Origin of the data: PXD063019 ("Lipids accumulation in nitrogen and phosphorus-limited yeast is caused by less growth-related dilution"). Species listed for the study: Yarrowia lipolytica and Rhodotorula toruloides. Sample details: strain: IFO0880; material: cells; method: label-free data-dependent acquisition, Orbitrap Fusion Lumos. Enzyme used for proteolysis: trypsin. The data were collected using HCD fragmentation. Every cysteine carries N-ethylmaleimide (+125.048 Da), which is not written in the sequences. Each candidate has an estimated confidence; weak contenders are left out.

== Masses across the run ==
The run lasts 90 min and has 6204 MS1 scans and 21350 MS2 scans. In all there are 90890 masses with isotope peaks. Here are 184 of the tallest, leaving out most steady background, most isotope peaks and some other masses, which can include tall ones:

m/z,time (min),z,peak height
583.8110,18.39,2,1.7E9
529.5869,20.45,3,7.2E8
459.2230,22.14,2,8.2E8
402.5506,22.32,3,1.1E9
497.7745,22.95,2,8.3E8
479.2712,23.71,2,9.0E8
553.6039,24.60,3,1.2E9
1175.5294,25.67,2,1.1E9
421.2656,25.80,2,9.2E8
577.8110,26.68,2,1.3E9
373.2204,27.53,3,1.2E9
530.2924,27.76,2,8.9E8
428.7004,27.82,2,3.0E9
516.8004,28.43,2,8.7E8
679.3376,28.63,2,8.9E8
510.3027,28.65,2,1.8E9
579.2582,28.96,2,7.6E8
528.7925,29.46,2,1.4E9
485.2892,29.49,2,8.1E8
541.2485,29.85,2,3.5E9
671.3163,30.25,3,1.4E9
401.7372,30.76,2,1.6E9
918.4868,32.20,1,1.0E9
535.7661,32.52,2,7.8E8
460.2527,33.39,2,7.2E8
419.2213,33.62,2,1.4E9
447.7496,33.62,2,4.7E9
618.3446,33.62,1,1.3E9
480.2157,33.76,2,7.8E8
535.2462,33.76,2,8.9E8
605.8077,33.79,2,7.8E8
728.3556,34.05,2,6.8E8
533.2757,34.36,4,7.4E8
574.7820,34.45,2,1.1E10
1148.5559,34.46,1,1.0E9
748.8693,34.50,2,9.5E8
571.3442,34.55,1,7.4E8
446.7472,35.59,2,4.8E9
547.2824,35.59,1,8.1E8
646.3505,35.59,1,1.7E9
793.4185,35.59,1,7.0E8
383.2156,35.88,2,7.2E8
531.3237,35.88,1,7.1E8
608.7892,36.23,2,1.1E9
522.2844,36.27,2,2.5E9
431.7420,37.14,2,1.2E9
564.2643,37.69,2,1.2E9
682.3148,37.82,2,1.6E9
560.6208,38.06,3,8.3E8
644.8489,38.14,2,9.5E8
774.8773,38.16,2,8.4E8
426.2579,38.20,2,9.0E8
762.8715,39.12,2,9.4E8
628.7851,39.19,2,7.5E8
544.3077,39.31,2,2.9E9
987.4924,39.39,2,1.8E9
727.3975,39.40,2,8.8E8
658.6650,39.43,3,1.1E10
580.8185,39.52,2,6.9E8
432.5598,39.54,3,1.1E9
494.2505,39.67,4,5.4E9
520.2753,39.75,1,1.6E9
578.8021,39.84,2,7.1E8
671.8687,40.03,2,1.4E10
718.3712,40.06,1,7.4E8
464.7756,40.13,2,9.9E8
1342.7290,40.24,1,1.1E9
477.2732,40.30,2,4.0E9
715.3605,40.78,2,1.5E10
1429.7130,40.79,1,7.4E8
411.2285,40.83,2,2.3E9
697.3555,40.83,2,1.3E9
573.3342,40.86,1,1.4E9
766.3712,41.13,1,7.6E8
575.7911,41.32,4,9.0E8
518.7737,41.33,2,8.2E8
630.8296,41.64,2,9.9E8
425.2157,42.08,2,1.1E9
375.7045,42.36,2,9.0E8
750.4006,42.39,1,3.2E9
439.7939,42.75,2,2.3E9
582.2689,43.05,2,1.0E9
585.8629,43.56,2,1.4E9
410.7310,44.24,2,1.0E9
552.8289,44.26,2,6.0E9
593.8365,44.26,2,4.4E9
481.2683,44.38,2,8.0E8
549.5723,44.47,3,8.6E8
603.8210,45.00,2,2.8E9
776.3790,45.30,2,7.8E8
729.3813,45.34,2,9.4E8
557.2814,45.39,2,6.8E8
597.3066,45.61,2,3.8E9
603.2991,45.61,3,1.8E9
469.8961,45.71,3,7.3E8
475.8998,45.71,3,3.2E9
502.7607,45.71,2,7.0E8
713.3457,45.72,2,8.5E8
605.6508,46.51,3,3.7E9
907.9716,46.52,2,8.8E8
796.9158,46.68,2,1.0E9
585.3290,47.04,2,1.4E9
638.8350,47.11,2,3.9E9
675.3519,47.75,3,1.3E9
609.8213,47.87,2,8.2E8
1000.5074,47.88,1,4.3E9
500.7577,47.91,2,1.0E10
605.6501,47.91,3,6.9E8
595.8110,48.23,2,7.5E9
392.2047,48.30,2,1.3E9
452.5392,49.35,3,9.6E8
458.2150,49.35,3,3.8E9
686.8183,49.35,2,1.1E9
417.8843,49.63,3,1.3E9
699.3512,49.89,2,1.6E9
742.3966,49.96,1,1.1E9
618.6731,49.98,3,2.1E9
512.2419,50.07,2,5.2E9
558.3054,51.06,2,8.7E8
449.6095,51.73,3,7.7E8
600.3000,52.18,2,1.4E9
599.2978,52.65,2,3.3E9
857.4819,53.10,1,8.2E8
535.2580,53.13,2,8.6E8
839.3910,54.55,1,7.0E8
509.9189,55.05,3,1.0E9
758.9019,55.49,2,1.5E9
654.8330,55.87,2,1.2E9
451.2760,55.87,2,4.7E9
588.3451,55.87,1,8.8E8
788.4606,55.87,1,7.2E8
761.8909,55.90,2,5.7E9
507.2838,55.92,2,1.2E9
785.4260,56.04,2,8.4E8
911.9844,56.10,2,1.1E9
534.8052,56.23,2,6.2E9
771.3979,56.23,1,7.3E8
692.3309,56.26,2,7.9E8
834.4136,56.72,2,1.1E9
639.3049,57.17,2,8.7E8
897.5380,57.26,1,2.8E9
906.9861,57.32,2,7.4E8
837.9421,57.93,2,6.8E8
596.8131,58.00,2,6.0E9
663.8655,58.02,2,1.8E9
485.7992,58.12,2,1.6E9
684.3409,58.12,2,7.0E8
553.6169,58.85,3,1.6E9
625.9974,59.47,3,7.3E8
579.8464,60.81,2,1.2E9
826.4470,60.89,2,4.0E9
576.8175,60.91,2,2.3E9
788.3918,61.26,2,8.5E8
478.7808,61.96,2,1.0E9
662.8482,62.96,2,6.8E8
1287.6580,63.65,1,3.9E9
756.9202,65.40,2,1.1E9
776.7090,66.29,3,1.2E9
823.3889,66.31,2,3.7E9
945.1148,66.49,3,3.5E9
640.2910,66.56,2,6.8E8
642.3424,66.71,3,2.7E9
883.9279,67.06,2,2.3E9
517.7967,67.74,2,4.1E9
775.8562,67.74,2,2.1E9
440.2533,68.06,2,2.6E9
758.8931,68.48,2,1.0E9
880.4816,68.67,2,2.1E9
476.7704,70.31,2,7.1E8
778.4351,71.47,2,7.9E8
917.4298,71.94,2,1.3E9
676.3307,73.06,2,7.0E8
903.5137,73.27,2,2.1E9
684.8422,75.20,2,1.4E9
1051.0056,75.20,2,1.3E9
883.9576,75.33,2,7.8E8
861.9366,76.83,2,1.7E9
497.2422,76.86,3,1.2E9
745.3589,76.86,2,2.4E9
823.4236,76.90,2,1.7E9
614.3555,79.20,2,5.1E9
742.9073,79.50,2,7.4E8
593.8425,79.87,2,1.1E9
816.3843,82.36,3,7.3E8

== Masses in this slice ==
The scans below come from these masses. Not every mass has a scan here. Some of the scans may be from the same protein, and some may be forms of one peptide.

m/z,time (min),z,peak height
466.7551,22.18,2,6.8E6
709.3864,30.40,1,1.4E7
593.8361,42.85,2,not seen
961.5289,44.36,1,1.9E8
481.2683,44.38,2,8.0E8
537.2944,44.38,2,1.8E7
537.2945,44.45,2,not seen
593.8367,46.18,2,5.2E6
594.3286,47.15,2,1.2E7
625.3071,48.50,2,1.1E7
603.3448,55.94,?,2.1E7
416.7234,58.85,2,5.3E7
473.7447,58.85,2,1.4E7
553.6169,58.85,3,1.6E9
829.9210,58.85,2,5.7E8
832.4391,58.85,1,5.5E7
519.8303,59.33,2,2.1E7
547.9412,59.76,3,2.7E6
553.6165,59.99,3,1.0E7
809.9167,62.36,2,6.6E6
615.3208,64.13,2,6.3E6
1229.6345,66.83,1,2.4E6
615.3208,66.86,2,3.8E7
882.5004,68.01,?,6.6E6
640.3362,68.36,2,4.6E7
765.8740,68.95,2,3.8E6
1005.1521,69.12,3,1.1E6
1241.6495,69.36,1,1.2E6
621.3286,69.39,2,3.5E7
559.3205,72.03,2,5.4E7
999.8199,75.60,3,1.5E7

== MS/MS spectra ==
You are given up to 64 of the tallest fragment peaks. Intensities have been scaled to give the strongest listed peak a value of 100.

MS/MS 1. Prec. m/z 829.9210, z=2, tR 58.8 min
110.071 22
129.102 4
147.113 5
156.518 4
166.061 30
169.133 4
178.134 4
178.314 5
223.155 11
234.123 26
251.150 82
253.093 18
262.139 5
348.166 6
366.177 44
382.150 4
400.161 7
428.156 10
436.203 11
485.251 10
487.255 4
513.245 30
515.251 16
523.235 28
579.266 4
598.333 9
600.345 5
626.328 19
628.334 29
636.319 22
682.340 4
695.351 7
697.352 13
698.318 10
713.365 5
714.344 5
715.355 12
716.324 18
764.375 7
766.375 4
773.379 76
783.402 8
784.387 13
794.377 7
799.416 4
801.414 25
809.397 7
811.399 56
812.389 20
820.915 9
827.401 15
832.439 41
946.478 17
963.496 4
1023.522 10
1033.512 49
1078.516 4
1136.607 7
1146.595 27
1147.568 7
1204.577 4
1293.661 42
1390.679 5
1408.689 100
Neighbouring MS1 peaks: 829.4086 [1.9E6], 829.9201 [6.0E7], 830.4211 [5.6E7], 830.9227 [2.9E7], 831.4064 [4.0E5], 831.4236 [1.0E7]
Interpretation: IHDFLSNPVLSSSDK, 99%
From: ATP synthase subunit 5, mitochondrial (FGENESH: predicted gene_3.592, A0A0K3CCM0)
Fragment matches: 147.113: y1 +K; 262.139: y2 +D; 436.203: y4 +SS; 523.235: y5 +S; 636.319: y6 +L; 832.439: y8 +PV; 946.478: y9 +N; 1033.512: y10 +S; 1146.595: y11 +L; 1293.661: y12 +F; 1408.689: y13 +D; 773.379: y14^2 +H; 251.150: b2 +IH; 366.177: b3 +D; 513.245: b4 +F; 626.328: b5 +L; 713.365: b6 +S; 827.401: b7 +N; 1023.522: b9 +PV; 1136.607: b10 +L; 129.102: y1-H2O; 1390.679: y13-H2O; 764.375: y14-H2O^2; 348.166: b3-H2O; 695.351: b6-H2O; 809.397: b7-H2O; 223.155: a2; 485.251: a4; 598.333: a5; 820.915: parent-H2O^2; 253.093: int HD; 400.161: int HDF; 110.071: Imm-H

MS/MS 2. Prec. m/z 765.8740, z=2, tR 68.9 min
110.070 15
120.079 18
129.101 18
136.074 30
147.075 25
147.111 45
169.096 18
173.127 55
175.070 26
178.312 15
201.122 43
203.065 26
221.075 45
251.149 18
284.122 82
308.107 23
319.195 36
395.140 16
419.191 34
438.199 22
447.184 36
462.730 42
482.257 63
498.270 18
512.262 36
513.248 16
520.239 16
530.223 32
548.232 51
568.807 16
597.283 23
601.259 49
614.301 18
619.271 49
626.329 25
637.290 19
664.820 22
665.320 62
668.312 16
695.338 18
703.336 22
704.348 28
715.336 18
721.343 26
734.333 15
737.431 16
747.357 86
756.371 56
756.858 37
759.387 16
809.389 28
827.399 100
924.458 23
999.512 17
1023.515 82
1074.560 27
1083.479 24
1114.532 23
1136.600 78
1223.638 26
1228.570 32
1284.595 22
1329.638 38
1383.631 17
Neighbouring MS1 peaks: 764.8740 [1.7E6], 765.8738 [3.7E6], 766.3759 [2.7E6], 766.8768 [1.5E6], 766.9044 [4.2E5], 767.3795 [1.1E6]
Compared with scan 1, the neutral mass is about 128.09 Da lighter. Shared peaks include that scan's b2, b4, b5, b7, b9 and b10. Shifted by that mass: that scan's y4 to 308.107 (y3 here), y5 to 395.140 (y4 here), y8 to 704.348 (y7 here).
Interpretation: IHDFLSNPVLSSSD, 99%
From: ATP synthase subunit 5, mitochondrial (FGENESH: predicted gene_3.592, A0A0K3CCM0)
Fragment matches: 221.075: y2 +SD; 308.107: y3 +S; 395.140: y4 +S; 704.348: y7 +PVL; 251.149: b2 +IH; 513.248: b4 +DF; 626.329: b5 +L; 827.399: b7 +SN; 924.458: b8 +P; 462.730: b8^2; 1023.515: b9 +V; 512.262: b9^2; 1136.600: b10 +L; 568.807: b10^2; 1223.638: b11 +S; 203.065: y2-H2O; 695.338: b6-H2O; 809.389: b7-H2O; 756.858: parent-H2O^2; 110.070: Imm-H; 120.079: Imm-F

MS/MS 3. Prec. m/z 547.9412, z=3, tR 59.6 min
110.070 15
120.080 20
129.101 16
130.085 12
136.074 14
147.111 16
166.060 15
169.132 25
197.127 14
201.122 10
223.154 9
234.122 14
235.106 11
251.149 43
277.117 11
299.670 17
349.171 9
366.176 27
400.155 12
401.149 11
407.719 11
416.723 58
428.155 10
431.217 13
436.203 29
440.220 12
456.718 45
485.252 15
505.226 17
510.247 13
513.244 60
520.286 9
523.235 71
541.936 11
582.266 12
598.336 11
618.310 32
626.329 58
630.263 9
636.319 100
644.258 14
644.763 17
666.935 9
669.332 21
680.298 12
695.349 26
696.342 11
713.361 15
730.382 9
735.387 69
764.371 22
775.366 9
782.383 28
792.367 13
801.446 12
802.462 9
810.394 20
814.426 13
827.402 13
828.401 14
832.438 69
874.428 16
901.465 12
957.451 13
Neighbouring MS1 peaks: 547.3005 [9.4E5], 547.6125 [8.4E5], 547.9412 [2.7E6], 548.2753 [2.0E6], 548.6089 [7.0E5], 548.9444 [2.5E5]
Against scan 1, the neutral mass is about 17.03 Da lighter. The peaks in common include scan 1's b4, b5, b6, y1, y4, y5, y6 and y8.
Interpretation: IHDFLSN(-nh3)PVLSSSDK, 90%
From: ATP synthase subunit 5, mitochondrial (FGENESH: predicted gene_3.592, A0A0K3CCM0)
Fragment matches: 147.111: y1 +K; 349.171: y3 +SD; 436.203: y4 +S; 523.235: y5 +S; 636.319: y6 +L; 735.387: y7 +V; 832.438: y8 +P; 416.723: y8^2; 696.342: y13^2; 510.247: y14^3 +H; 251.149: b2 +IH; 366.176: b3 +D; 513.244: b4 +F; 626.329: b5 +L; 713.361: b6 +S; 129.101: y1-H2O; 130.085: y1-NH3; 505.226: y5-H2O; 618.310: y6-H2O; 814.426: y8-H2O; 407.719: y8-H2O^2; 456.718: y9-NH3^2; 695.349: b6-H2O; 792.367: b7-H2O; 223.154: a2; 485.252: a4; 598.336: a5; 541.936: parent-H2O^3; 169.132: int PV-CO; 197.127: int PV; 201.122: int LS; 110.070: Imm-H; 120.080: Imm-F

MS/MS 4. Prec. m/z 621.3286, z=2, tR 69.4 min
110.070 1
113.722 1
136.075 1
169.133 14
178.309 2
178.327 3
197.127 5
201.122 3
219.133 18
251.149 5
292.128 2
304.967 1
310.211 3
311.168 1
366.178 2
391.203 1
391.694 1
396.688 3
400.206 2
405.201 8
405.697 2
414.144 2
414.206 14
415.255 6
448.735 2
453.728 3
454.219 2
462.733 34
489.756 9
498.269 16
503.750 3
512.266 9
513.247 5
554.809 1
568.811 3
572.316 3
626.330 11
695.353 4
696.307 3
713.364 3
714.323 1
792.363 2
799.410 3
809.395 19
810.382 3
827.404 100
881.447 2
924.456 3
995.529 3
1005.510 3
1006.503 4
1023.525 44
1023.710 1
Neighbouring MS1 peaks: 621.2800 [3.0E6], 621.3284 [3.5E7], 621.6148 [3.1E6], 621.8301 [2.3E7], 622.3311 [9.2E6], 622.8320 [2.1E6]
Relative to scan 2, the neutral mass is about 289.09 Da lighter. The peaks in common include that scan's b4, b5, b7, b8, b8^2, b9, b9^2 and b10^2. Moved by the same mass: that scan's y7 to 415.255 (y4 here).
Interpretation: IHDFLSNPVLS, 99%
From: ATP synthase subunit 5, mitochondrial (FGENESH: predicted gene_3.592, A0A0K3CCM0)
Fragment matches: 219.133: y2 +LS; 415.255: y4 +PV; 251.149: b2 +IH; 366.178: b3 +D; 513.247: b4 +F; 626.330: b5 +L; 713.364: b6 +S; 827.404: b7 +N; 414.206: b7^2; 924.456: b8 +P; 462.733: b8^2; 1023.525: b9 +V; 512.266: b9^2; 568.811: b10^2 +L; 201.122: y2-H2O; 695.353: b6-H2O; 809.395: b7-H2O; 810.382: b7-NH3; 405.201: b7-H2O^2; 405.697: b7-NH3^2; 453.728: b8-H2O^2; 454.219: b8-NH3^2; 1005.510: b9-H2O; 1006.503: b9-NH3; 503.750: b9-NH3^2; 799.410: a7; 995.529: a9; 169.133: int PV-CO; 197.127: int PV; 310.211: int PVL; 110.070: Imm-H

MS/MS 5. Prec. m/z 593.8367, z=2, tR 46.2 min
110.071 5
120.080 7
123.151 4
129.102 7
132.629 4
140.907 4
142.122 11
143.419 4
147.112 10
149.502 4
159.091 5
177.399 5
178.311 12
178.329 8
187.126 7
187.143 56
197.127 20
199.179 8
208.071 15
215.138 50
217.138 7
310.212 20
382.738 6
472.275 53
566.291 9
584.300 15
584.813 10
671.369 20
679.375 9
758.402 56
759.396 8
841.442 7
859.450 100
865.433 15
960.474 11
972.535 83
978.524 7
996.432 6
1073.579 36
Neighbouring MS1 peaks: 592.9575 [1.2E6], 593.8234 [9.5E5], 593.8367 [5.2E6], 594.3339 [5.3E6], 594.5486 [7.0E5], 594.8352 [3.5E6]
Interpretation: ITITSAQPLDK, 99%
From: ATP synthase subunit 5, mitochondrial (FGENESH: predicted gene_3.592, A0A0K3CCM0)
Fragment matches: 147.112: y1 +K; 472.275: y4 +PLD; 671.369: y6 +AQ; 758.402: y7 +S; 859.450: y8 +T; 972.535: y9 +I; 1073.579: y10 +T; 215.138: b2 +IT; 129.102: y1-H2O; 841.442: y8-H2O; 197.127: b2-H2O; 310.212: b3-H2O; 187.143: a2

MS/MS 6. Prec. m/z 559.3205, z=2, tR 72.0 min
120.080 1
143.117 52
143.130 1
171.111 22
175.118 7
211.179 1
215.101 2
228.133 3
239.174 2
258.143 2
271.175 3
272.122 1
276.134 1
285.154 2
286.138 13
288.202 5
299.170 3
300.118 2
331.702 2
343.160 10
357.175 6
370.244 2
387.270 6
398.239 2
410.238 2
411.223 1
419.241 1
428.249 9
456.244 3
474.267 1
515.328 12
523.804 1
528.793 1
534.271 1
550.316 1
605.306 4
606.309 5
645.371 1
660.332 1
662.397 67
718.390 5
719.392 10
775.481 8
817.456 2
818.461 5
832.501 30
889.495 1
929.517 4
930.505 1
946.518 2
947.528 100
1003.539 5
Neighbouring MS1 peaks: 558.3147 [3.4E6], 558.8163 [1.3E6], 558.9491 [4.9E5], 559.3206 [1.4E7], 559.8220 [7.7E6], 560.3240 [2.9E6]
Interpretation: AVDGIFQVIR, 99%
From: Obg-like ATPase homolog (FGENESH: predicted gene_8.157, A0A0K3CMQ5)
Fragment matches: 175.118: y1 +R; 288.202: y2 +I; 387.270: y3 +V; 515.328: y4 +Q; 662.397: y5 +F; 331.702: y5^2; 775.481: y6 +I; 832.501: y7 +G; 947.528: y8 +D; 474.267: y8^2; 523.804: y9^2 +V; 171.111: b2 +AV; 286.138: b3 +D; 343.160: b4 +G; 456.244: b5 +I; 271.175: y2-NH3; 370.244: y3-NH3; 645.371: y5-NH3; 929.517: y8-H2O; 930.505: y8-NH3; 143.117: a2; 258.143: a3; 428.249: a5; 550.316: parent-H2O^2; 215.101: int VD; 228.133: int QV; 272.122: int VDG; 276.134: int FQ; 120.080: Imm-F

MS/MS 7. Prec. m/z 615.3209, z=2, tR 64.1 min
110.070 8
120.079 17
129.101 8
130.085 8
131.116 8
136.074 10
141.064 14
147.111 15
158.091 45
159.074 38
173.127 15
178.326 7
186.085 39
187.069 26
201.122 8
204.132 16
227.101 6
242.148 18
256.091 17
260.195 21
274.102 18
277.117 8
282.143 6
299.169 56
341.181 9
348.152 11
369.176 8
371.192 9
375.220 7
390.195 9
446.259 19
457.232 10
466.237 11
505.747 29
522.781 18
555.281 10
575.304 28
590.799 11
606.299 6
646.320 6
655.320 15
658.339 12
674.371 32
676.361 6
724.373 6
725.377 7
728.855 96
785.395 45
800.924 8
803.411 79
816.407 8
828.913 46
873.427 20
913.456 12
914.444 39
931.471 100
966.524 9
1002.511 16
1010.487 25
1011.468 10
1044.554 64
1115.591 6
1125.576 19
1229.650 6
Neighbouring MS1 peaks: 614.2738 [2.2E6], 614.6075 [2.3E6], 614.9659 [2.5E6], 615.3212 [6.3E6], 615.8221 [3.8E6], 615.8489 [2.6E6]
Interpretation: NALQQ(deam)VEADLK, 99%
From: ATP synthase subunit 5, mitochondrial (FGENESH: predicted gene_3.592, A0A0K3CCM0)
Fragment matches: 147.111: y1 +K; 260.195: y2 +L; 375.220: y3 +D; 446.259: y4 +A; 575.304: y5 +E; 674.371: y6 +V; 803.411: y7 +Q(deam); 931.471: y8 +Q; 466.237: y8^2; 1044.554: y9 +L; 522.781: y9^2; 1115.591: y10 +A; 186.085: b2 +NA; 299.169: b3 +L; 129.101: y1-H2O; 130.085: y1-NH3; 785.395: y7-H2O; 913.456: y8-H2O; 914.444: y8-NH3; 457.232: y8-H2O^2; 282.143: b3-NH3; 158.091: a2; 159.074: int AD-CO; 187.069: int AD; 242.148: int LQ; 371.192: int LQQ(deam)

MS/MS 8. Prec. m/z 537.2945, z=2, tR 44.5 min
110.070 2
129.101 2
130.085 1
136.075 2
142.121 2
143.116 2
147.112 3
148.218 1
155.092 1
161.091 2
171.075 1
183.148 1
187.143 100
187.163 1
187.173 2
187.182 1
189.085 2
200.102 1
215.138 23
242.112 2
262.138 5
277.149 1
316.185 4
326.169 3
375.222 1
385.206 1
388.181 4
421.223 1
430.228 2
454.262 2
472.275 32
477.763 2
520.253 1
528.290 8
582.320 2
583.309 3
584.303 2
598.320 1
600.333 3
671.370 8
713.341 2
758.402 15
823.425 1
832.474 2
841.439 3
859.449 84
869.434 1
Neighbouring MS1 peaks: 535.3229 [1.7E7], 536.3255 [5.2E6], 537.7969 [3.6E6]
Compared with scan 5, the neutral mass is about 113.08 Da lighter. The peaks in common include that scan's y1, y4, y6, y7 and y8.
Interpretation: TITSAQPLDK, 99%
From: ATP synthase subunit 5, mitochondrial (FGENESH: predicted gene_3.592, A0A0K3CCM0)
Fragment matches: 147.112: y1 +K; 262.138: y2 +D; 375.222: y3 +L; 472.275: y4 +P; 600.333: y5 +Q; 671.370: y6 +A; 758.402: y7 +S; 859.449: y8 +T; 430.228: y8^2; 215.138: b2 +TI; 316.185: b3 +T; 129.101: y1-H2O; 130.085: y1-NH3; 454.262: y4-H2O; 582.320: y5-H2O; 583.309: y5-NH3; 841.439: y8-H2O; 421.223: y8-H2O^2; 477.763: y9-H2O^2; 385.206: b4-H2O; 584.303: b6-H2O; 187.143: a2; 528.290: parent-H2O^2; 161.091: int TS-CO; 171.075: int TS-H2O; 189.085: int TS; 200.102: int AQ; 326.169: int PLD; 388.181: int TSAQ

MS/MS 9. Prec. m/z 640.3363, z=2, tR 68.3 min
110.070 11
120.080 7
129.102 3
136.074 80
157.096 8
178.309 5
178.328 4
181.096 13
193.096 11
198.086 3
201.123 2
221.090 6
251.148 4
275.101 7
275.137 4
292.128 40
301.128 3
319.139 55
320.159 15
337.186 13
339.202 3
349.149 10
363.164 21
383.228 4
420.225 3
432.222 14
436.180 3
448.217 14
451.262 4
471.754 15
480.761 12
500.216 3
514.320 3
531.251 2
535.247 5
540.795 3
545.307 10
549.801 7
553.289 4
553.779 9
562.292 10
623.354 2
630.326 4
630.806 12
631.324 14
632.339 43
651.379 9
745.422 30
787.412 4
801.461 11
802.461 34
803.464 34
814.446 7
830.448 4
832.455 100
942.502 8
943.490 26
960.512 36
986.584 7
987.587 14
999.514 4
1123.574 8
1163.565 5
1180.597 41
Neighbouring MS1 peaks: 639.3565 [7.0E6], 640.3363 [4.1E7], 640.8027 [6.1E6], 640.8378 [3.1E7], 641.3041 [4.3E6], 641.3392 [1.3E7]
Interpretation: VGYQSLSLIHY, 99%
From: Obg-like ATPase homolog (FGENESH: predicted gene_8.157, A0A0K3CMQ5)
Fragment matches: 319.139: y2 +HY; 432.222: y3 +I; 545.307: y4 +L; 632.339: y5 +S; 745.422: y6 +L; 832.455: y7 +S; 960.512: y8 +Q; 480.761: y8^2; 1123.574: y9 +Y; 562.292: y9^2; 1180.597: y10 +G; 157.096: b2 +VG; 320.159: b3 +Y; 448.217: b4 +Q; 535.247: b5 +S; 549.801: b10^2; 301.128: y2-H2O; 814.446: y7-H2O; 942.502: y8-H2O; 943.490: y8-NH3; 471.754: y8-H2O^2; 553.289: y9-H2O^2; 553.779: y9-NH3^2; 1163.565: y10-NH3; 630.326: b6-H2O; 540.795: b10-H2O^2; 129.102: a2; 420.225: a4; 193.096: int GY-CO; 201.123: int SL; 221.090: int GY; 251.148: int IH; 292.128: int YQ; 349.149: int GYQ; 436.180: int GYQS; 451.262: int SLIH; 110.070: Imm-H; 136.074: Imm-Y

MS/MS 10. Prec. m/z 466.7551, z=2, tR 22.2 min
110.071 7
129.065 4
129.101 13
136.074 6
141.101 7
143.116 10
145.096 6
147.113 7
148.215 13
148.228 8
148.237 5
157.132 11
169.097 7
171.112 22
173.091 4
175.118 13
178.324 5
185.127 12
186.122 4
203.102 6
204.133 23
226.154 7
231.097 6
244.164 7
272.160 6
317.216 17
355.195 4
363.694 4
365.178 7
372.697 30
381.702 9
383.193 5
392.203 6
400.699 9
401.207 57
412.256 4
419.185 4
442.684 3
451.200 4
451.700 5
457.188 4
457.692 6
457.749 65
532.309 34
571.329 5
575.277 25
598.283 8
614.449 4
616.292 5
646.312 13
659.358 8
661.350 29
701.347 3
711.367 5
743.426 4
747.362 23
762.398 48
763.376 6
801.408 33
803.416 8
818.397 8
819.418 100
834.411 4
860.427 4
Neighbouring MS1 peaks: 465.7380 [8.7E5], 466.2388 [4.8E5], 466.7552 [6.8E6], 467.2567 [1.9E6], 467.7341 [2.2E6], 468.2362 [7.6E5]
Interpretation: LGTQ(deam)SQIGK, 99%
From: Obg-like ATPase homolog (FGENESH: predicted gene_8.157, A0A0K3CMQ5)
Fragment matches: 147.113: y1 +K; 204.133: y2 +G; 317.216: y3 +I; 532.309: y5 +SQ; 661.350: y6 +Q(deam); 762.398: y7 +T; 381.702: y7^2; 819.418: y8 +G; 171.112: b2 +LG; 272.160: b3 +T; 616.292: b6 +Q(deam)SQ; 129.101: y1-H2O; 186.122: y2-H2O; 372.697: y7-H2O^2; 801.408: y8-H2O; 383.193: b4-H2O; 598.283: b6-H2O; 711.367: b7-H2O; 143.116: a2; 244.164: a3; 457.749: parent-H2O^2; 203.102: int TQ(deam)-CO; 231.097: int TQ(deam)

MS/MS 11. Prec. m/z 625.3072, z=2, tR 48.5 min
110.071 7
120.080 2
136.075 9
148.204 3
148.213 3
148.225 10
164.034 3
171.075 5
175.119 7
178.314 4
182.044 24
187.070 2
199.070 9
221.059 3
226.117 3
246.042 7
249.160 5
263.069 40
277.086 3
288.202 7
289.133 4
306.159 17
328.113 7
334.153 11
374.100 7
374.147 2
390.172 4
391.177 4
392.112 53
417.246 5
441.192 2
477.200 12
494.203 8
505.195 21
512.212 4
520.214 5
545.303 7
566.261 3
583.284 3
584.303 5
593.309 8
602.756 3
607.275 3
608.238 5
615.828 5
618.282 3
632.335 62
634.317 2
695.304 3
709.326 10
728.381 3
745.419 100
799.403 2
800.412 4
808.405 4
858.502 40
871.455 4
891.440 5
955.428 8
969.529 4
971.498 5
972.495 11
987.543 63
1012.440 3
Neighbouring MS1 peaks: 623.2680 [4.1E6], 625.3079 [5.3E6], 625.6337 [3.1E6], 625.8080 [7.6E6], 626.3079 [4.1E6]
Interpretation: DM(ox)EIISQELR, 99%
From: Obg-like ATPase homolog (FGENESH: predicted gene_8.157, A0A0K3CMQ5)
Fragment matches: 175.119: y1 +R; 288.202: y2 +L; 417.246: y3 +E; 545.303: y4 +Q; 632.335: y5 +S; 745.419: y6 +I; 858.502: y7 +I; 987.543: y8 +E; 263.069: b2 +DM(ox); 392.112: b3 +E; 505.195: b4 +I; 618.282: b5 +I; 969.529: y8-H2O; 199.070: b2-CH4SO; 328.113: b3-CH4SO; 374.100: b3-H2O; 477.200: a4; 593.309: parent-CH4SO^2; 277.086: int M(ox)E

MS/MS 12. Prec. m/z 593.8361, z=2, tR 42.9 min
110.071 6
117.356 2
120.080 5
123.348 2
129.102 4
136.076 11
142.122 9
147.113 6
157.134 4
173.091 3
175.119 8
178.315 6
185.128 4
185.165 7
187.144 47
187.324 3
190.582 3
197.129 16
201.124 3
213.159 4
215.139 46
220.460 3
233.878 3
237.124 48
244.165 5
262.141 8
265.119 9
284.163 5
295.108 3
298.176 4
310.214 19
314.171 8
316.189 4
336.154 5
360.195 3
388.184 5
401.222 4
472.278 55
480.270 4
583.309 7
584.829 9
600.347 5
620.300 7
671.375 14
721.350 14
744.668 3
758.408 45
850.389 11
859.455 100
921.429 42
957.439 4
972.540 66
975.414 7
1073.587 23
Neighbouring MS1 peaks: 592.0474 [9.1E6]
The same precursor as scan 5, but 3 min earlier. Shared peaks include scan 5's b2, y1, y4, y6, y7, y8, y9 and y10.
Interpretation: ITITSAQPLDK, 99%
From: ATP synthase subunit 5, mitochondrial (FGENESH: predicted gene_3.592, A0A0K3CCM0)
Fragment matches: 147.113: y1 +K; 262.141: y2 +D; 472.278: y4 +PL; 671.375: y6 +AQ; 758.408: y7 +S; 859.455: y8 +T; 972.540: y9 +I; 1073.587: y10 +T; 215.139: b2 +IT; 129.102: y1-H2O; 583.309: y5-NH3; 197.129: b2-H2O; 310.214: b3-H2O; 187.144: a2; 584.829: parent-H2O^2; 298.176: int TIT-H2O; 316.189: int TIT; 388.184: int TSAQ

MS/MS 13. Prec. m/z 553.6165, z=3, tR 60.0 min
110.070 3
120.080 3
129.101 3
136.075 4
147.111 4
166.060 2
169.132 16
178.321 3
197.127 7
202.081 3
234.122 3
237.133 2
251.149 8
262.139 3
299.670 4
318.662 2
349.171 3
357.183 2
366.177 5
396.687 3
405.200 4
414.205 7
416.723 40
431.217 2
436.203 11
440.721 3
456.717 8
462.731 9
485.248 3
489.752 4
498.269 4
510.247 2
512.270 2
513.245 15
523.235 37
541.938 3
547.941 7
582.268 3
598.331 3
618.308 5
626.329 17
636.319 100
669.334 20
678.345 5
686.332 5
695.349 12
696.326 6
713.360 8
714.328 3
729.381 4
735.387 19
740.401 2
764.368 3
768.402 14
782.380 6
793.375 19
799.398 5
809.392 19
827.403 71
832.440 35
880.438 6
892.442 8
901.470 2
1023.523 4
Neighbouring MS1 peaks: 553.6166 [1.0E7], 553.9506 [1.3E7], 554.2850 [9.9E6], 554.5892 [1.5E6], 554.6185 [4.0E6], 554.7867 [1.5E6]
Same neutral mass as scan 1, in a different charge state. The peaks in common include scan 1's b7, b9, y1, y2, y4, y5, y6 and y8.
Interpretation: IHDFLSNPVLSSSDK, 99%
From: ATP synthase subunit 5, mitochondrial (FGENESH: predicted gene_3.592, A0A0K3CCM0)
Fragment matches: 147.111: y1 +K; 262.139: y2 +D; 349.171: y3 +S; 436.203: y4 +S; 523.235: y5 +S; 636.319: y6 +L; 318.662: y6^2; 735.387: y7 +V; 832.440: y8 +P; 416.723: y8^2; 251.149: b2 +IH; 366.177: b3 +D; 513.245: b4 +F; 626.329: b5 +L; 713.360: b6 +S; 357.183: b6^2; 827.403: b7 +N; 414.205: b7^2; 462.731: b8^2 +P; 1023.523: b9 +V; 512.270: b9^2; 129.101: y1-H2O; 618.308: y6-H2O; 764.368: y14-H2O^2; 695.349: b6-H2O; 809.392: b7-H2O; 405.200: b7-H2O^2; 485.248: a4; 598.331: a5; 547.941: parent-NH3^3; 169.132: int PV-CO; 197.127: int PV; 202.081: int SN; 110.070: Imm-H; 120.080: Imm-F

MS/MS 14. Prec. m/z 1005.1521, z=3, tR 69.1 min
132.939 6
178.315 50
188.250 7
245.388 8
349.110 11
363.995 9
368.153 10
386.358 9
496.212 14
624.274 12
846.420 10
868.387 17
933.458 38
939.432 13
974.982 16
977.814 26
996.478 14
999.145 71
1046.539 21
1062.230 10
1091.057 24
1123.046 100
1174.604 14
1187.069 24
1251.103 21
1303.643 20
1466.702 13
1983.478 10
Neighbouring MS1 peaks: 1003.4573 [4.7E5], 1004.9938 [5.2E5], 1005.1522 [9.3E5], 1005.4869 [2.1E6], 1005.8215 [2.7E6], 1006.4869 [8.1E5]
Interpretation: QQQQQQPAQASARPMTLEEVEAEM(ox)LR, 30% / QQQQQQPAQASARPM(ox)TLEEVEAEMLR, 30%
Same sequence; the site is what is uncertain.
From: BY PROTMAP: gi|472587392|gb|EMS24891.1| DNA topoisomerase 2-associated protein PAT1 [Rhodosporidium toruloides NP11] gi|647401322|emb|CDR47487.1| RHTO0S14e04192g1_1 [Rhodosporidium toruloides] (FGENESH: predicted gene_2.669, A0A0K3C7F9), if the peptide is right
Fragment matches (top candidate): 1466.702: y12; 974.982: y17^2; 1123.046: y20^2 +PAQ; 1187.069: y21^2 +Q; 1251.103: y22^2 +Q; 368.153: b3-NH3; 496.212: b4-NH3; 624.274: b5-NH3; 999.145: parent-H2O^3

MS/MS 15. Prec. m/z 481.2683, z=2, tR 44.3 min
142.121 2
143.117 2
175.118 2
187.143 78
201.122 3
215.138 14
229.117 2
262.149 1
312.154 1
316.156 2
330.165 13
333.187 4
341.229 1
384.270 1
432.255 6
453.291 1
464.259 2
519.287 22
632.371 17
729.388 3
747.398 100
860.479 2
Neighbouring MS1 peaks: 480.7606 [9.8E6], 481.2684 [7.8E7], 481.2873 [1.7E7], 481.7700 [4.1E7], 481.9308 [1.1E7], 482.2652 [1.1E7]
Interpretation: TIDLSVASR, 99%
From: ATP synthase subunit 5, mitochondrial (FGENESH: predicted gene_3.592, A0A0K3CCM0)
Fragment matches: 175.118: y1 +R; 262.149: y2 +S; 333.187: y3 +A; 432.255: y4 +V; 519.287: y5 +S; 632.371: y6 +L; 747.398: y7 +D; 860.479: y8 +I; 215.138: b2 +TI; 330.165: b3 +D; 316.156: y3-NH3; 729.388: y7-H2O; 312.154: b3-H2O; 187.143: a2; 201.122: int LS; 229.117: int ID

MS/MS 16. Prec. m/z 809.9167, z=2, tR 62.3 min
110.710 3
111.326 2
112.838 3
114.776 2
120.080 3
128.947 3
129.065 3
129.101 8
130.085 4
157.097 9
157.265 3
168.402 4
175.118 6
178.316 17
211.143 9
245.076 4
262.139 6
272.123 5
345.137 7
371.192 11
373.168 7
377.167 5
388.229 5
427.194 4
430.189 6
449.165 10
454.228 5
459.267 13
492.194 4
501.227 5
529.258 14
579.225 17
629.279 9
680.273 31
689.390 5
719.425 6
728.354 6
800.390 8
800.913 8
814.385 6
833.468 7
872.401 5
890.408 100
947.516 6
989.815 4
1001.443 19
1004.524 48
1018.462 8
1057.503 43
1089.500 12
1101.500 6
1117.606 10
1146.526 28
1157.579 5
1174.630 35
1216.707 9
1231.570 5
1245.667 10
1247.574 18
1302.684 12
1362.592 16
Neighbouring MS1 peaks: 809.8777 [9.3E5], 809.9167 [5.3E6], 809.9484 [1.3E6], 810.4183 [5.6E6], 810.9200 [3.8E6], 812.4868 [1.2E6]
Interpretation: GASTGAGLGNNFLANVR, 99%
From: Obg-like ATPase homolog (FGENESH: predicted gene_8.157, A0A0K3CMQ5)
Fragment matches: 175.118: y1 +R; 388.229: y3 +NV; 459.267: y4 +A; 719.425: y6 +FL; 833.468: y7 +N; 947.516: y8 +N; 1004.524: y9 +G; 1117.606: y10 +L; 1174.630: y11 +G; 1245.667: y12 +A; 1302.684: y13 +G; 129.065: b2 +GA; 427.194: b6-H2O; 800.913: parent-H2O^2; 120.080: Imm-F

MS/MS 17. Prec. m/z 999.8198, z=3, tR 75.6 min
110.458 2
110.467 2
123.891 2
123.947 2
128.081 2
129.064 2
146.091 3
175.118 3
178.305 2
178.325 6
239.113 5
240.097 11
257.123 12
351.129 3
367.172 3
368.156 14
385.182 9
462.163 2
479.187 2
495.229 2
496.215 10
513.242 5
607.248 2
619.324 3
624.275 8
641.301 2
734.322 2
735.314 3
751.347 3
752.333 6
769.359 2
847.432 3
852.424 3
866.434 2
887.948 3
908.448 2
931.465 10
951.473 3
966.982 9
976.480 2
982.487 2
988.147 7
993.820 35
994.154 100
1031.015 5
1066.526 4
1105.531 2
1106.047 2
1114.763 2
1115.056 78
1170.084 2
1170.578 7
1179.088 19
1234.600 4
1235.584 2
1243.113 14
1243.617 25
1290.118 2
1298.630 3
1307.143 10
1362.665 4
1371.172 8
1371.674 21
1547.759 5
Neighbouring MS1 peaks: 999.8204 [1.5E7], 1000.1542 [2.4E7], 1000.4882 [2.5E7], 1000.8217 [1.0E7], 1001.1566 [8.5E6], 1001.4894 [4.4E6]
Interpretation: QQQQQQPAQASARPMTLEEVEAEMLR, 99%
From: BY PROTMAP: gi|472587392|gb|EMS24891.1| DNA topoisomerase 2-associated protein PAT1 [Rhodosporidium toruloides NP11] gi|647401322|emb|CDR47487.1| RHTO0S14e04192g1_1 [Rhodosporidium toruloides] (FGENESH: predicted gene_2.669, A0A0K3C7F9)
Fragment matches: 175.118: y1 +R; 619.324: y5; 847.432: y7 +VE; 976.480: y8 +E; 1105.531: y9 +E; 852.424: y14^2; 887.948: y15^2 +A; 931.465: y16^2 +S; 966.982: y17^2 +A; 1031.015: y18^2 +Q; 1066.526: y19^2 +A; 1115.056: y20^2 +P; 1179.088: y21^2 +Q; 1243.113: y22^2 +Q; 1307.143: y23^2 +Q; 1371.172: y24^2 +Q; 257.123: b2 +QQ; 385.182: b3 +Q; 513.242: b4 +Q; 641.301: b5 +Q; 769.359: b6 +Q; 1547.759: b14; 1290.118: b23^2; 1106.047: y20-H2O^2; 1170.084: y21-H2O^2; 1170.578: y21-NH3^2; 1234.600: y22-NH3^2; 1298.630: y23-NH3^2; 1362.665: y24-NH3^2; 239.113: b2-H2O; 240.097: b2-NH3; 367.172: b3-H2O; 368.156: b3-NH3; 495.229: b4-H2O; 496.215: b4-NH3; 624.275: b5-NH3; 751.347: b6-H2O; 752.333: b6-NH3; 993.820: parent-H2O^3; 994.154: parent-NH3^3; 1243.617: y22^2 M+1; 1371.674: y24^2 M+1

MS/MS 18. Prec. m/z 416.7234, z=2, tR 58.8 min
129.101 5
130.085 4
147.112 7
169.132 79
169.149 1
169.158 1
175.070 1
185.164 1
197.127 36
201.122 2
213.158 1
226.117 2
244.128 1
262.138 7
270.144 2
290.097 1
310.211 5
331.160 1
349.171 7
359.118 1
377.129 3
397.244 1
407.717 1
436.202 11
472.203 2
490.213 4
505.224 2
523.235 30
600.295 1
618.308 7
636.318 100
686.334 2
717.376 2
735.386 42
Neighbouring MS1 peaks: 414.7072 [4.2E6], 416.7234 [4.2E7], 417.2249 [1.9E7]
Compared with scan 1, the neutral mass is about 826.40 Da lighter. The two peak together, so the shorter may have broken off the longer in the ion source. The peaks in common include that scan's y1, y2, y4, y5 and y6. Moved by the same mass: that scan's b9 to 197.127 (b2 here), b10 to 310.211 (b3 here).
Interpretation: PVLSSSDK, 99%
From: ATP synthase subunit 5, mitochondrial (FGENESH: predicted gene_3.592, A0A0K3CCM0)
Fragment matches: 147.112: y1 +K; 262.138: y2 +D; 349.171: y3 +S; 436.202: y4 +S; 523.235: y5 +S; 636.318: y6 +L; 735.386: y7 +V; 197.127: b2 +PV; 310.211: b3 +L; 397.244: b4 +S; 686.334: b7 +SSD; 129.101: y1-H2O; 130.085: y1-NH3; 244.128: y2-H2O; 331.160: y3-H2O; 505.224: y5-H2O; 618.308: y6-H2O; 717.376: y7-H2O; 169.132: a2; 407.717: parent-H2O^2; 175.070: int SS; 185.164: int VL-CO; 201.122: int LS; 213.158: int VL; 290.097: int SSD; 377.129: int SSSD

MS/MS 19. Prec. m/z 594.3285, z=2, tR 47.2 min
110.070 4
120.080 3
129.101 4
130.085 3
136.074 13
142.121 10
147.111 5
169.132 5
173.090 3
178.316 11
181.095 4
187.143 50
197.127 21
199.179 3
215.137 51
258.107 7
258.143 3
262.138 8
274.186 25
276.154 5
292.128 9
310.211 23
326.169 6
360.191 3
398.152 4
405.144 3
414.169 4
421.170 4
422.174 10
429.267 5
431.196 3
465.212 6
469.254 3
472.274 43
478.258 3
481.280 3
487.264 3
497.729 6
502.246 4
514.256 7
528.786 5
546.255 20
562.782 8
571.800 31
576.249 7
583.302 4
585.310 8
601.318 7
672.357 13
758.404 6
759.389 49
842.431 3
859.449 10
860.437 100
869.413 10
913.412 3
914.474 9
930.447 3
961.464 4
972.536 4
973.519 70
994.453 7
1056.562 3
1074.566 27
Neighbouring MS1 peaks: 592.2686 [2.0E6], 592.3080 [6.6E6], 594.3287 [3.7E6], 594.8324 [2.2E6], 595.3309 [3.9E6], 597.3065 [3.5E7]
Against scan 5, this peptide measures about 0.98 Da heavier. Shared peaks include that scan's b2, y1 and y4. Moved by the same mass: that scan's y6 to 672.357, y7 to 759.389, y8 to 860.437, y9 to 973.519, y10 to 1074.566.
Interpretation: ITITSAQ(deam)PLDK, 99%
From: ATP synthase subunit 5, mitochondrial (FGENESH: predicted gene_3.592, A0A0K3CCM0)
Fragment matches: 147.111: y1 +K; 262.138: y2 +D; 472.274: y4 +PL; 601.318: y5 +Q(deam); 672.357: y6 +A; 759.389: y7 +S; 860.437: y8 +T; 973.519: y9 +I; 487.264: y9^2; 1074.566: y10 +T; 215.137: b2 +IT; 429.267: b4 +IT; 129.101: y1-H2O; 130.085: y1-NH3; 583.302: y5-H2O; 842.431: y8-H2O; 478.258: y9-H2O^2; 1056.562: y10-H2O; 528.786: y10-H2O^2; 197.127: b2-H2O; 310.211: b3-H2O; 187.143: a2; 326.169: int PLD

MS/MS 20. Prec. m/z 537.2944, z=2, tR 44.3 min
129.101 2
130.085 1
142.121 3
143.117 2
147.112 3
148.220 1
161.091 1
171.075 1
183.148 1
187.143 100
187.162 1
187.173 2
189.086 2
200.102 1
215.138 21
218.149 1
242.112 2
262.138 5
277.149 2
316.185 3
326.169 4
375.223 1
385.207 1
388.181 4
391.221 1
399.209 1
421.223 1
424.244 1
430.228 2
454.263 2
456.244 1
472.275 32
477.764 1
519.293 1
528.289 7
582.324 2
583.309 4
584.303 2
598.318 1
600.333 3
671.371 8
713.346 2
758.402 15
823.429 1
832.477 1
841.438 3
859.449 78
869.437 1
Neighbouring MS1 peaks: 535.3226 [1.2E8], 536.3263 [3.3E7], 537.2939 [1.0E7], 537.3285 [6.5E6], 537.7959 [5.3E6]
The same precursor as scan 8 and at about the same time. The peaks in common include that scan's y2, y3, y4, y5, y6, y7, y8 and y8^2.
Interpretation: TITSAQPLDK, 99%
From: ATP synthase subunit 5, mitochondrial (FGENESH: predicted gene_3.592, A0A0K3CCM0)
Fragment matches: 147.112: y1 +K; 262.138: y2 +D; 375.223: y3 +L; 472.275: y4 +P; 600.333: y5 +Q; 671.371: y6 +A; 758.402: y7 +S; 859.449: y8 +T; 430.228: y8^2; 215.138: b2 +TI; 316.185: b3 +T; 129.101: y1-H2O; 130.085: y1-NH3; 454.263: y4-H2O; 582.324: y5-H2O; 583.309: y5-NH3; 841.438: y8-H2O; 421.223: y8-H2O^2; 477.764: y9-H2O^2; 385.207: b4-H2O; 456.244: b5-H2O; 584.303: b6-H2O; 187.143: a2; 528.289: parent-H2O^2; 161.091: int TS-CO; 171.075: int TS-H2O; 189.086: int TS; 200.102: int AQ; 326.169: int PLD; 388.181: int TSAQ

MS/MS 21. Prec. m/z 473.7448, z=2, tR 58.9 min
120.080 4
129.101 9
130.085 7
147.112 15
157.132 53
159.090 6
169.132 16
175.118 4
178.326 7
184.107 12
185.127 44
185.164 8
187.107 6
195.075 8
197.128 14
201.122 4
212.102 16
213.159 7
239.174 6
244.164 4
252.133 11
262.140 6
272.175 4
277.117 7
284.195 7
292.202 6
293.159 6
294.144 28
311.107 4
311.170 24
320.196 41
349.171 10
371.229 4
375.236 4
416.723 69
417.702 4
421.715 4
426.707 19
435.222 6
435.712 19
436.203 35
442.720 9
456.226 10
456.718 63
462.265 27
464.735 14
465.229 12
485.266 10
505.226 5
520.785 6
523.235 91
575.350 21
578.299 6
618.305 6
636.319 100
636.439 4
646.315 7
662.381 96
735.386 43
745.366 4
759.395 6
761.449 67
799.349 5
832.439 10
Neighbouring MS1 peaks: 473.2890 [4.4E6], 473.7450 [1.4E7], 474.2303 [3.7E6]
Against scan 18, the neutral mass is about 114.04 Da heavier. The two peak together, so the shorter may have broken off the longer in the ion source. The peaks in common include that scan's y1, y2, y3, y4, y5, y6 and y7. Moved by the same mass: that scan's b2 to 311.170 (b3 here).
Interpretation: NPVLSSSDK, 99%
From: ATP synthase subunit 5, mitochondrial (FGENESH: predicted gene_3.592, A0A0K3CCM0)
Fragment matches: 147.112: y1 +K; 262.140: y2 +D; 349.171: y3 +S; 436.203: y4 +S; 523.235: y5 +S; 636.319: y6 +L; 735.386: y7 +V; 832.439: y8 +P; 416.723: y8^2; 212.102: b2 +NP; 311.170: b3 +V; 129.101: y1-H2O; 130.085: y1-NH3; 505.226: y5-H2O; 618.305: y6-H2O; 195.075: b2-NH3; 293.159: b3-H2O; 294.144: b3-NH3; 184.107: a2; 464.735: parent-H2O^2; 465.229: parent-NH3^2; 169.132: int PV-CO; 185.164: int VL-CO; 197.128: int PV; 201.122: int LS; 213.159: int VL

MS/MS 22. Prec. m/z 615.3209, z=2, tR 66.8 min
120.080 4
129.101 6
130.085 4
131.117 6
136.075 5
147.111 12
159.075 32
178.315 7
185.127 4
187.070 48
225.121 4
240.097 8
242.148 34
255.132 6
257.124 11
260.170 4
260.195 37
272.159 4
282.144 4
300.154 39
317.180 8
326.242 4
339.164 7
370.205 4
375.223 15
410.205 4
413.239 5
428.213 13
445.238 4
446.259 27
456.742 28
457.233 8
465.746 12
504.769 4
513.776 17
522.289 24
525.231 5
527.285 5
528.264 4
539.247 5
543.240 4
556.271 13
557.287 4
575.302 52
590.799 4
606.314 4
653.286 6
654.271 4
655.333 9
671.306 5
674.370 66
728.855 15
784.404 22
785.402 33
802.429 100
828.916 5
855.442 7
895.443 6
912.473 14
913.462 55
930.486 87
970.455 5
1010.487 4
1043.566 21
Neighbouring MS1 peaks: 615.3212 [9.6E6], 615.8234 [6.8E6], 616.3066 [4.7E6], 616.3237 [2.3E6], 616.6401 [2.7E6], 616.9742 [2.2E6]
Same precursor as scan 7, but 3 min later. A modification may sit on another residue here, which would move the fragments between the two sites. Recurring here: that scan's y1, y2, y3, y4, y5 and y6.
Interpretation: N(deam)ALQQVEADLK, 99%
From: ATP synthase subunit 5, mitochondrial (FGENESH: predicted gene_3.592, A0A0K3CCM0)
Fragment matches: 147.111: y1 +K; 260.195: y2 +L; 375.223: y3 +D; 446.259: y4 +A; 575.302: y5 +E; 674.370: y6 +V; 802.429: y7 +Q; 930.486: y8 +Q; 465.746: y8^2; 1043.566: y9 +L; 522.289: y9^2; 187.070: b2 +N(deam)A; 300.154: b3 +L; 428.213: b4 +Q; 556.271: b5 +Q; 655.333: b6 +V; 129.101: y1-H2O; 130.085: y1-NH3; 557.287: y5-H2O; 785.402: y7-NH3; 912.473: y8-H2O; 913.462: y8-NH3; 456.742: y8-H2O^2; 457.233: y8-NH3^2; 513.776: y9-NH3^2; 282.144: b3-H2O; 410.205: b4-H2O; 539.247: b5-NH3; 159.075: a2; 272.159: a3; 606.314: parent-H2O^2; 185.127: int AL; 242.148: int LQ; 257.124: int QQ; 370.205: int LQQ

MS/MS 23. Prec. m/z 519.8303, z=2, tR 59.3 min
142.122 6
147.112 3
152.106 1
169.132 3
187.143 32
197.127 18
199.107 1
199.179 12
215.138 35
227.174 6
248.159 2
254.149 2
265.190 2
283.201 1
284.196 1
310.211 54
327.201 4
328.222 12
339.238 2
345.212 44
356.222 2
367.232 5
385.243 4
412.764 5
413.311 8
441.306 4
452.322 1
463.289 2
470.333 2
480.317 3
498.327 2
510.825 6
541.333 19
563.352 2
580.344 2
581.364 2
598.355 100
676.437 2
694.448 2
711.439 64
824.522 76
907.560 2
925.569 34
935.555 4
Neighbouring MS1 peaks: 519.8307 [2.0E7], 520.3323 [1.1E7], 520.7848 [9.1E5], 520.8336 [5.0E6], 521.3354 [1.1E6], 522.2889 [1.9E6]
Interpretation: ITLIGPVPTK, 99%
From: PrpF protein (FGENESH: predicted gene_16.120, A0A0K3CQF9)
Fragment matches: 147.112: y1 +K; 248.159: y2 +T; 345.212: y3 +P; 541.333: y5 +PV; 598.355: y6 +G; 711.439: y7 +I; 356.222: y7^2; 824.522: y8 +L; 412.764: y8^2; 925.569: y9 +T; 463.289: y9^2; 215.138: b2 +IT; 328.222: b3 +L; 441.306: b4 +I; 498.327: b5 +G; 694.448: b7 +PV; 327.201: y3-H2O; 580.344: y6-H2O; 907.560: y9-H2O; 197.127: b2-H2O; 310.211: b3-H2O; 480.317: b5-H2O; 676.437: b7-H2O; 187.143: a2; 413.311: a4; 470.333: a5; 510.825: parent-H2O^2; 199.107: int PT; 199.179: int LI-CO; 227.174: int LI; 254.149: int GPV; 284.196: int LIG; 367.232: int IGPV; 385.243: int TLIG

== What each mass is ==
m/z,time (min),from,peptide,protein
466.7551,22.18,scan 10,LGTQ(deam)SQIGK,Obg-like ATPase homolog (A0A0K3CMQ5)
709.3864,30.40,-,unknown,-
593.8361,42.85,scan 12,ITITSAQPLDK,"ATP synthase subunit 5, mitochondrial (A0A0K3CCM0)"
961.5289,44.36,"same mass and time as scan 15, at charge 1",TIDLSVASR,"ATP synthase subunit 5, mitochondrial (A0A0K3CCM0)"
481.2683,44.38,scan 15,TIDLSVASR,"ATP synthase subunit 5, mitochondrial (A0A0K3CCM0)"
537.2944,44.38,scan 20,TITSAQPLDK,"ATP synthase subunit 5, mitochondrial (A0A0K3CCM0)"
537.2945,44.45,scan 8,TITSAQPLDK,"ATP synthase subunit 5, mitochondrial (A0A0K3CCM0)"
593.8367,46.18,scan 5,ITITSAQPLDK,"ATP synthase subunit 5, mitochondrial (A0A0K3CCM0)"
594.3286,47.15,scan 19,ITITSAQ(deam)PLDK,"ATP synthase subunit 5, mitochondrial (A0A0K3CCM0)"
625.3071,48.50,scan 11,DM(ox)EIISQELR,Obg-like ATPase homolog (A0A0K3CMQ5)
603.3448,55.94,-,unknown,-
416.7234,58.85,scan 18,PVLSSSDK,"ATP synthase subunit 5, mitochondrial (A0A0K3CCM0)"
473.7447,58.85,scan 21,NPVLSSSDK,"ATP synthase subunit 5, mitochondrial (A0A0K3CCM0)"
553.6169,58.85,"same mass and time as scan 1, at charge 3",IHDFLSNPVLSSSDK,"ATP synthase subunit 5, mitochondrial (A0A0K3CCM0)"
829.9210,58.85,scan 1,IHDFLSNPVLSSSDK,"ATP synthase subunit 5, mitochondrial (A0A0K3CCM0)"
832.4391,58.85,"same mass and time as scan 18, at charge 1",PVLSSSDK,"ATP synthase subunit 5, mitochondrial (A0A0K3CCM0)"
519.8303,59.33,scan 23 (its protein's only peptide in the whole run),ITLIGPVPTK,PrpF protein (A0A0K3CQF9) (rests on one peptide)
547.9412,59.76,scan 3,IHDFLSN(-nh3)PVLSSSDK,"ATP synthase subunit 5, mitochondrial (A0A0K3CCM0)"
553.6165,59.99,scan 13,IHDFLSNPVLSSSDK,"ATP synthase subunit 5, mitochondrial (A0A0K3CCM0)"
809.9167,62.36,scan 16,GASTGAGLGNNFLANVR,Obg-like ATPase homolog (A0A0K3CMQ5)
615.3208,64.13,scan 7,NALQQ(deam)VEADLK,"ATP synthase subunit 5, mitochondrial (A0A0K3CCM0)"
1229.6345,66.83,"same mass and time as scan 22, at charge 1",N(deam)ALQQVEADLK,"ATP synthase subunit 5, mitochondrial (A0A0K3CCM0)"
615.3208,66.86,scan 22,N(deam)ALQQVEADLK,"ATP synthase subunit 5, mitochondrial (A0A0K3CCM0)"
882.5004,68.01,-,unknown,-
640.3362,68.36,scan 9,VGYQSLSLIHY,Obg-like ATPase homolog (A0A0K3CMQ5)
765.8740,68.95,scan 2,IHDFLSNPVLSSSD,"ATP synthase subunit 5, mitochondrial (A0A0K3CCM0)"
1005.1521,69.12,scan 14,QQQQQQPAQASARPMTLEEVEAEM(ox)LR (only a guess),"BY PROTMAP: gi|472587392|gb|EMS24891.1| DNA topoisomerase 2-associated protein PAT1 [Rhodosporidium toruloides NP11] gi|647401322|emb|CDR47487.1| RHTO0S14e04192g1_1 [Rhodosporidium toruloides] (A0A0K3C7F9), if the peptide is right"
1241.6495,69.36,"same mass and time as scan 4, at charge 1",IHDFLSNPVLS,"ATP synthase subunit 5, mitochondrial (A0A0K3CCM0)"
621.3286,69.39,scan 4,IHDFLSNPVLS,"ATP synthase subunit 5, mitochondrial (A0A0K3CCM0)"
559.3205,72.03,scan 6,AVDGIFQVIR,Obg-like ATPase homolog (A0A0K3CMQ5)
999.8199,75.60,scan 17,QQQQQQPAQASARPMTLEEVEAEMLR,BY PROTMAP: gi|472587392|gb|EMS24891.1| DNA topoisomerase 2-associated protein PAT1 [Rhodosporidium toruloides NP11] gi|647401322|emb|CDR47487.1| RHTO0S14e04192g1_1 [Rhodosporidium toruloides] (A0A0K3C7F9)

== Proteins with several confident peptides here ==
- Scans 1, 2, 3, 4, 5, 7, 8, 12, 13, 15, 18, 19, 20, 21 and 22: 9 peptides of ATP synthase subunit 5, mitochondrial (FGENESH: predicted gene_3.592, A0A0K3CCM0). These scans cover residues 46-56, 68-82, 138-148 and 192-200 of its 212 residues.
- Scans 6, 9, 10, 11 and 16: 5 peptides of Obg-like ATPase homolog (FGENESH: predicted gene_8.157, A0A0K3CMQ5). These scans cover residues 98-124, 143-152, 292-300 and 304-314 of its 395 residues.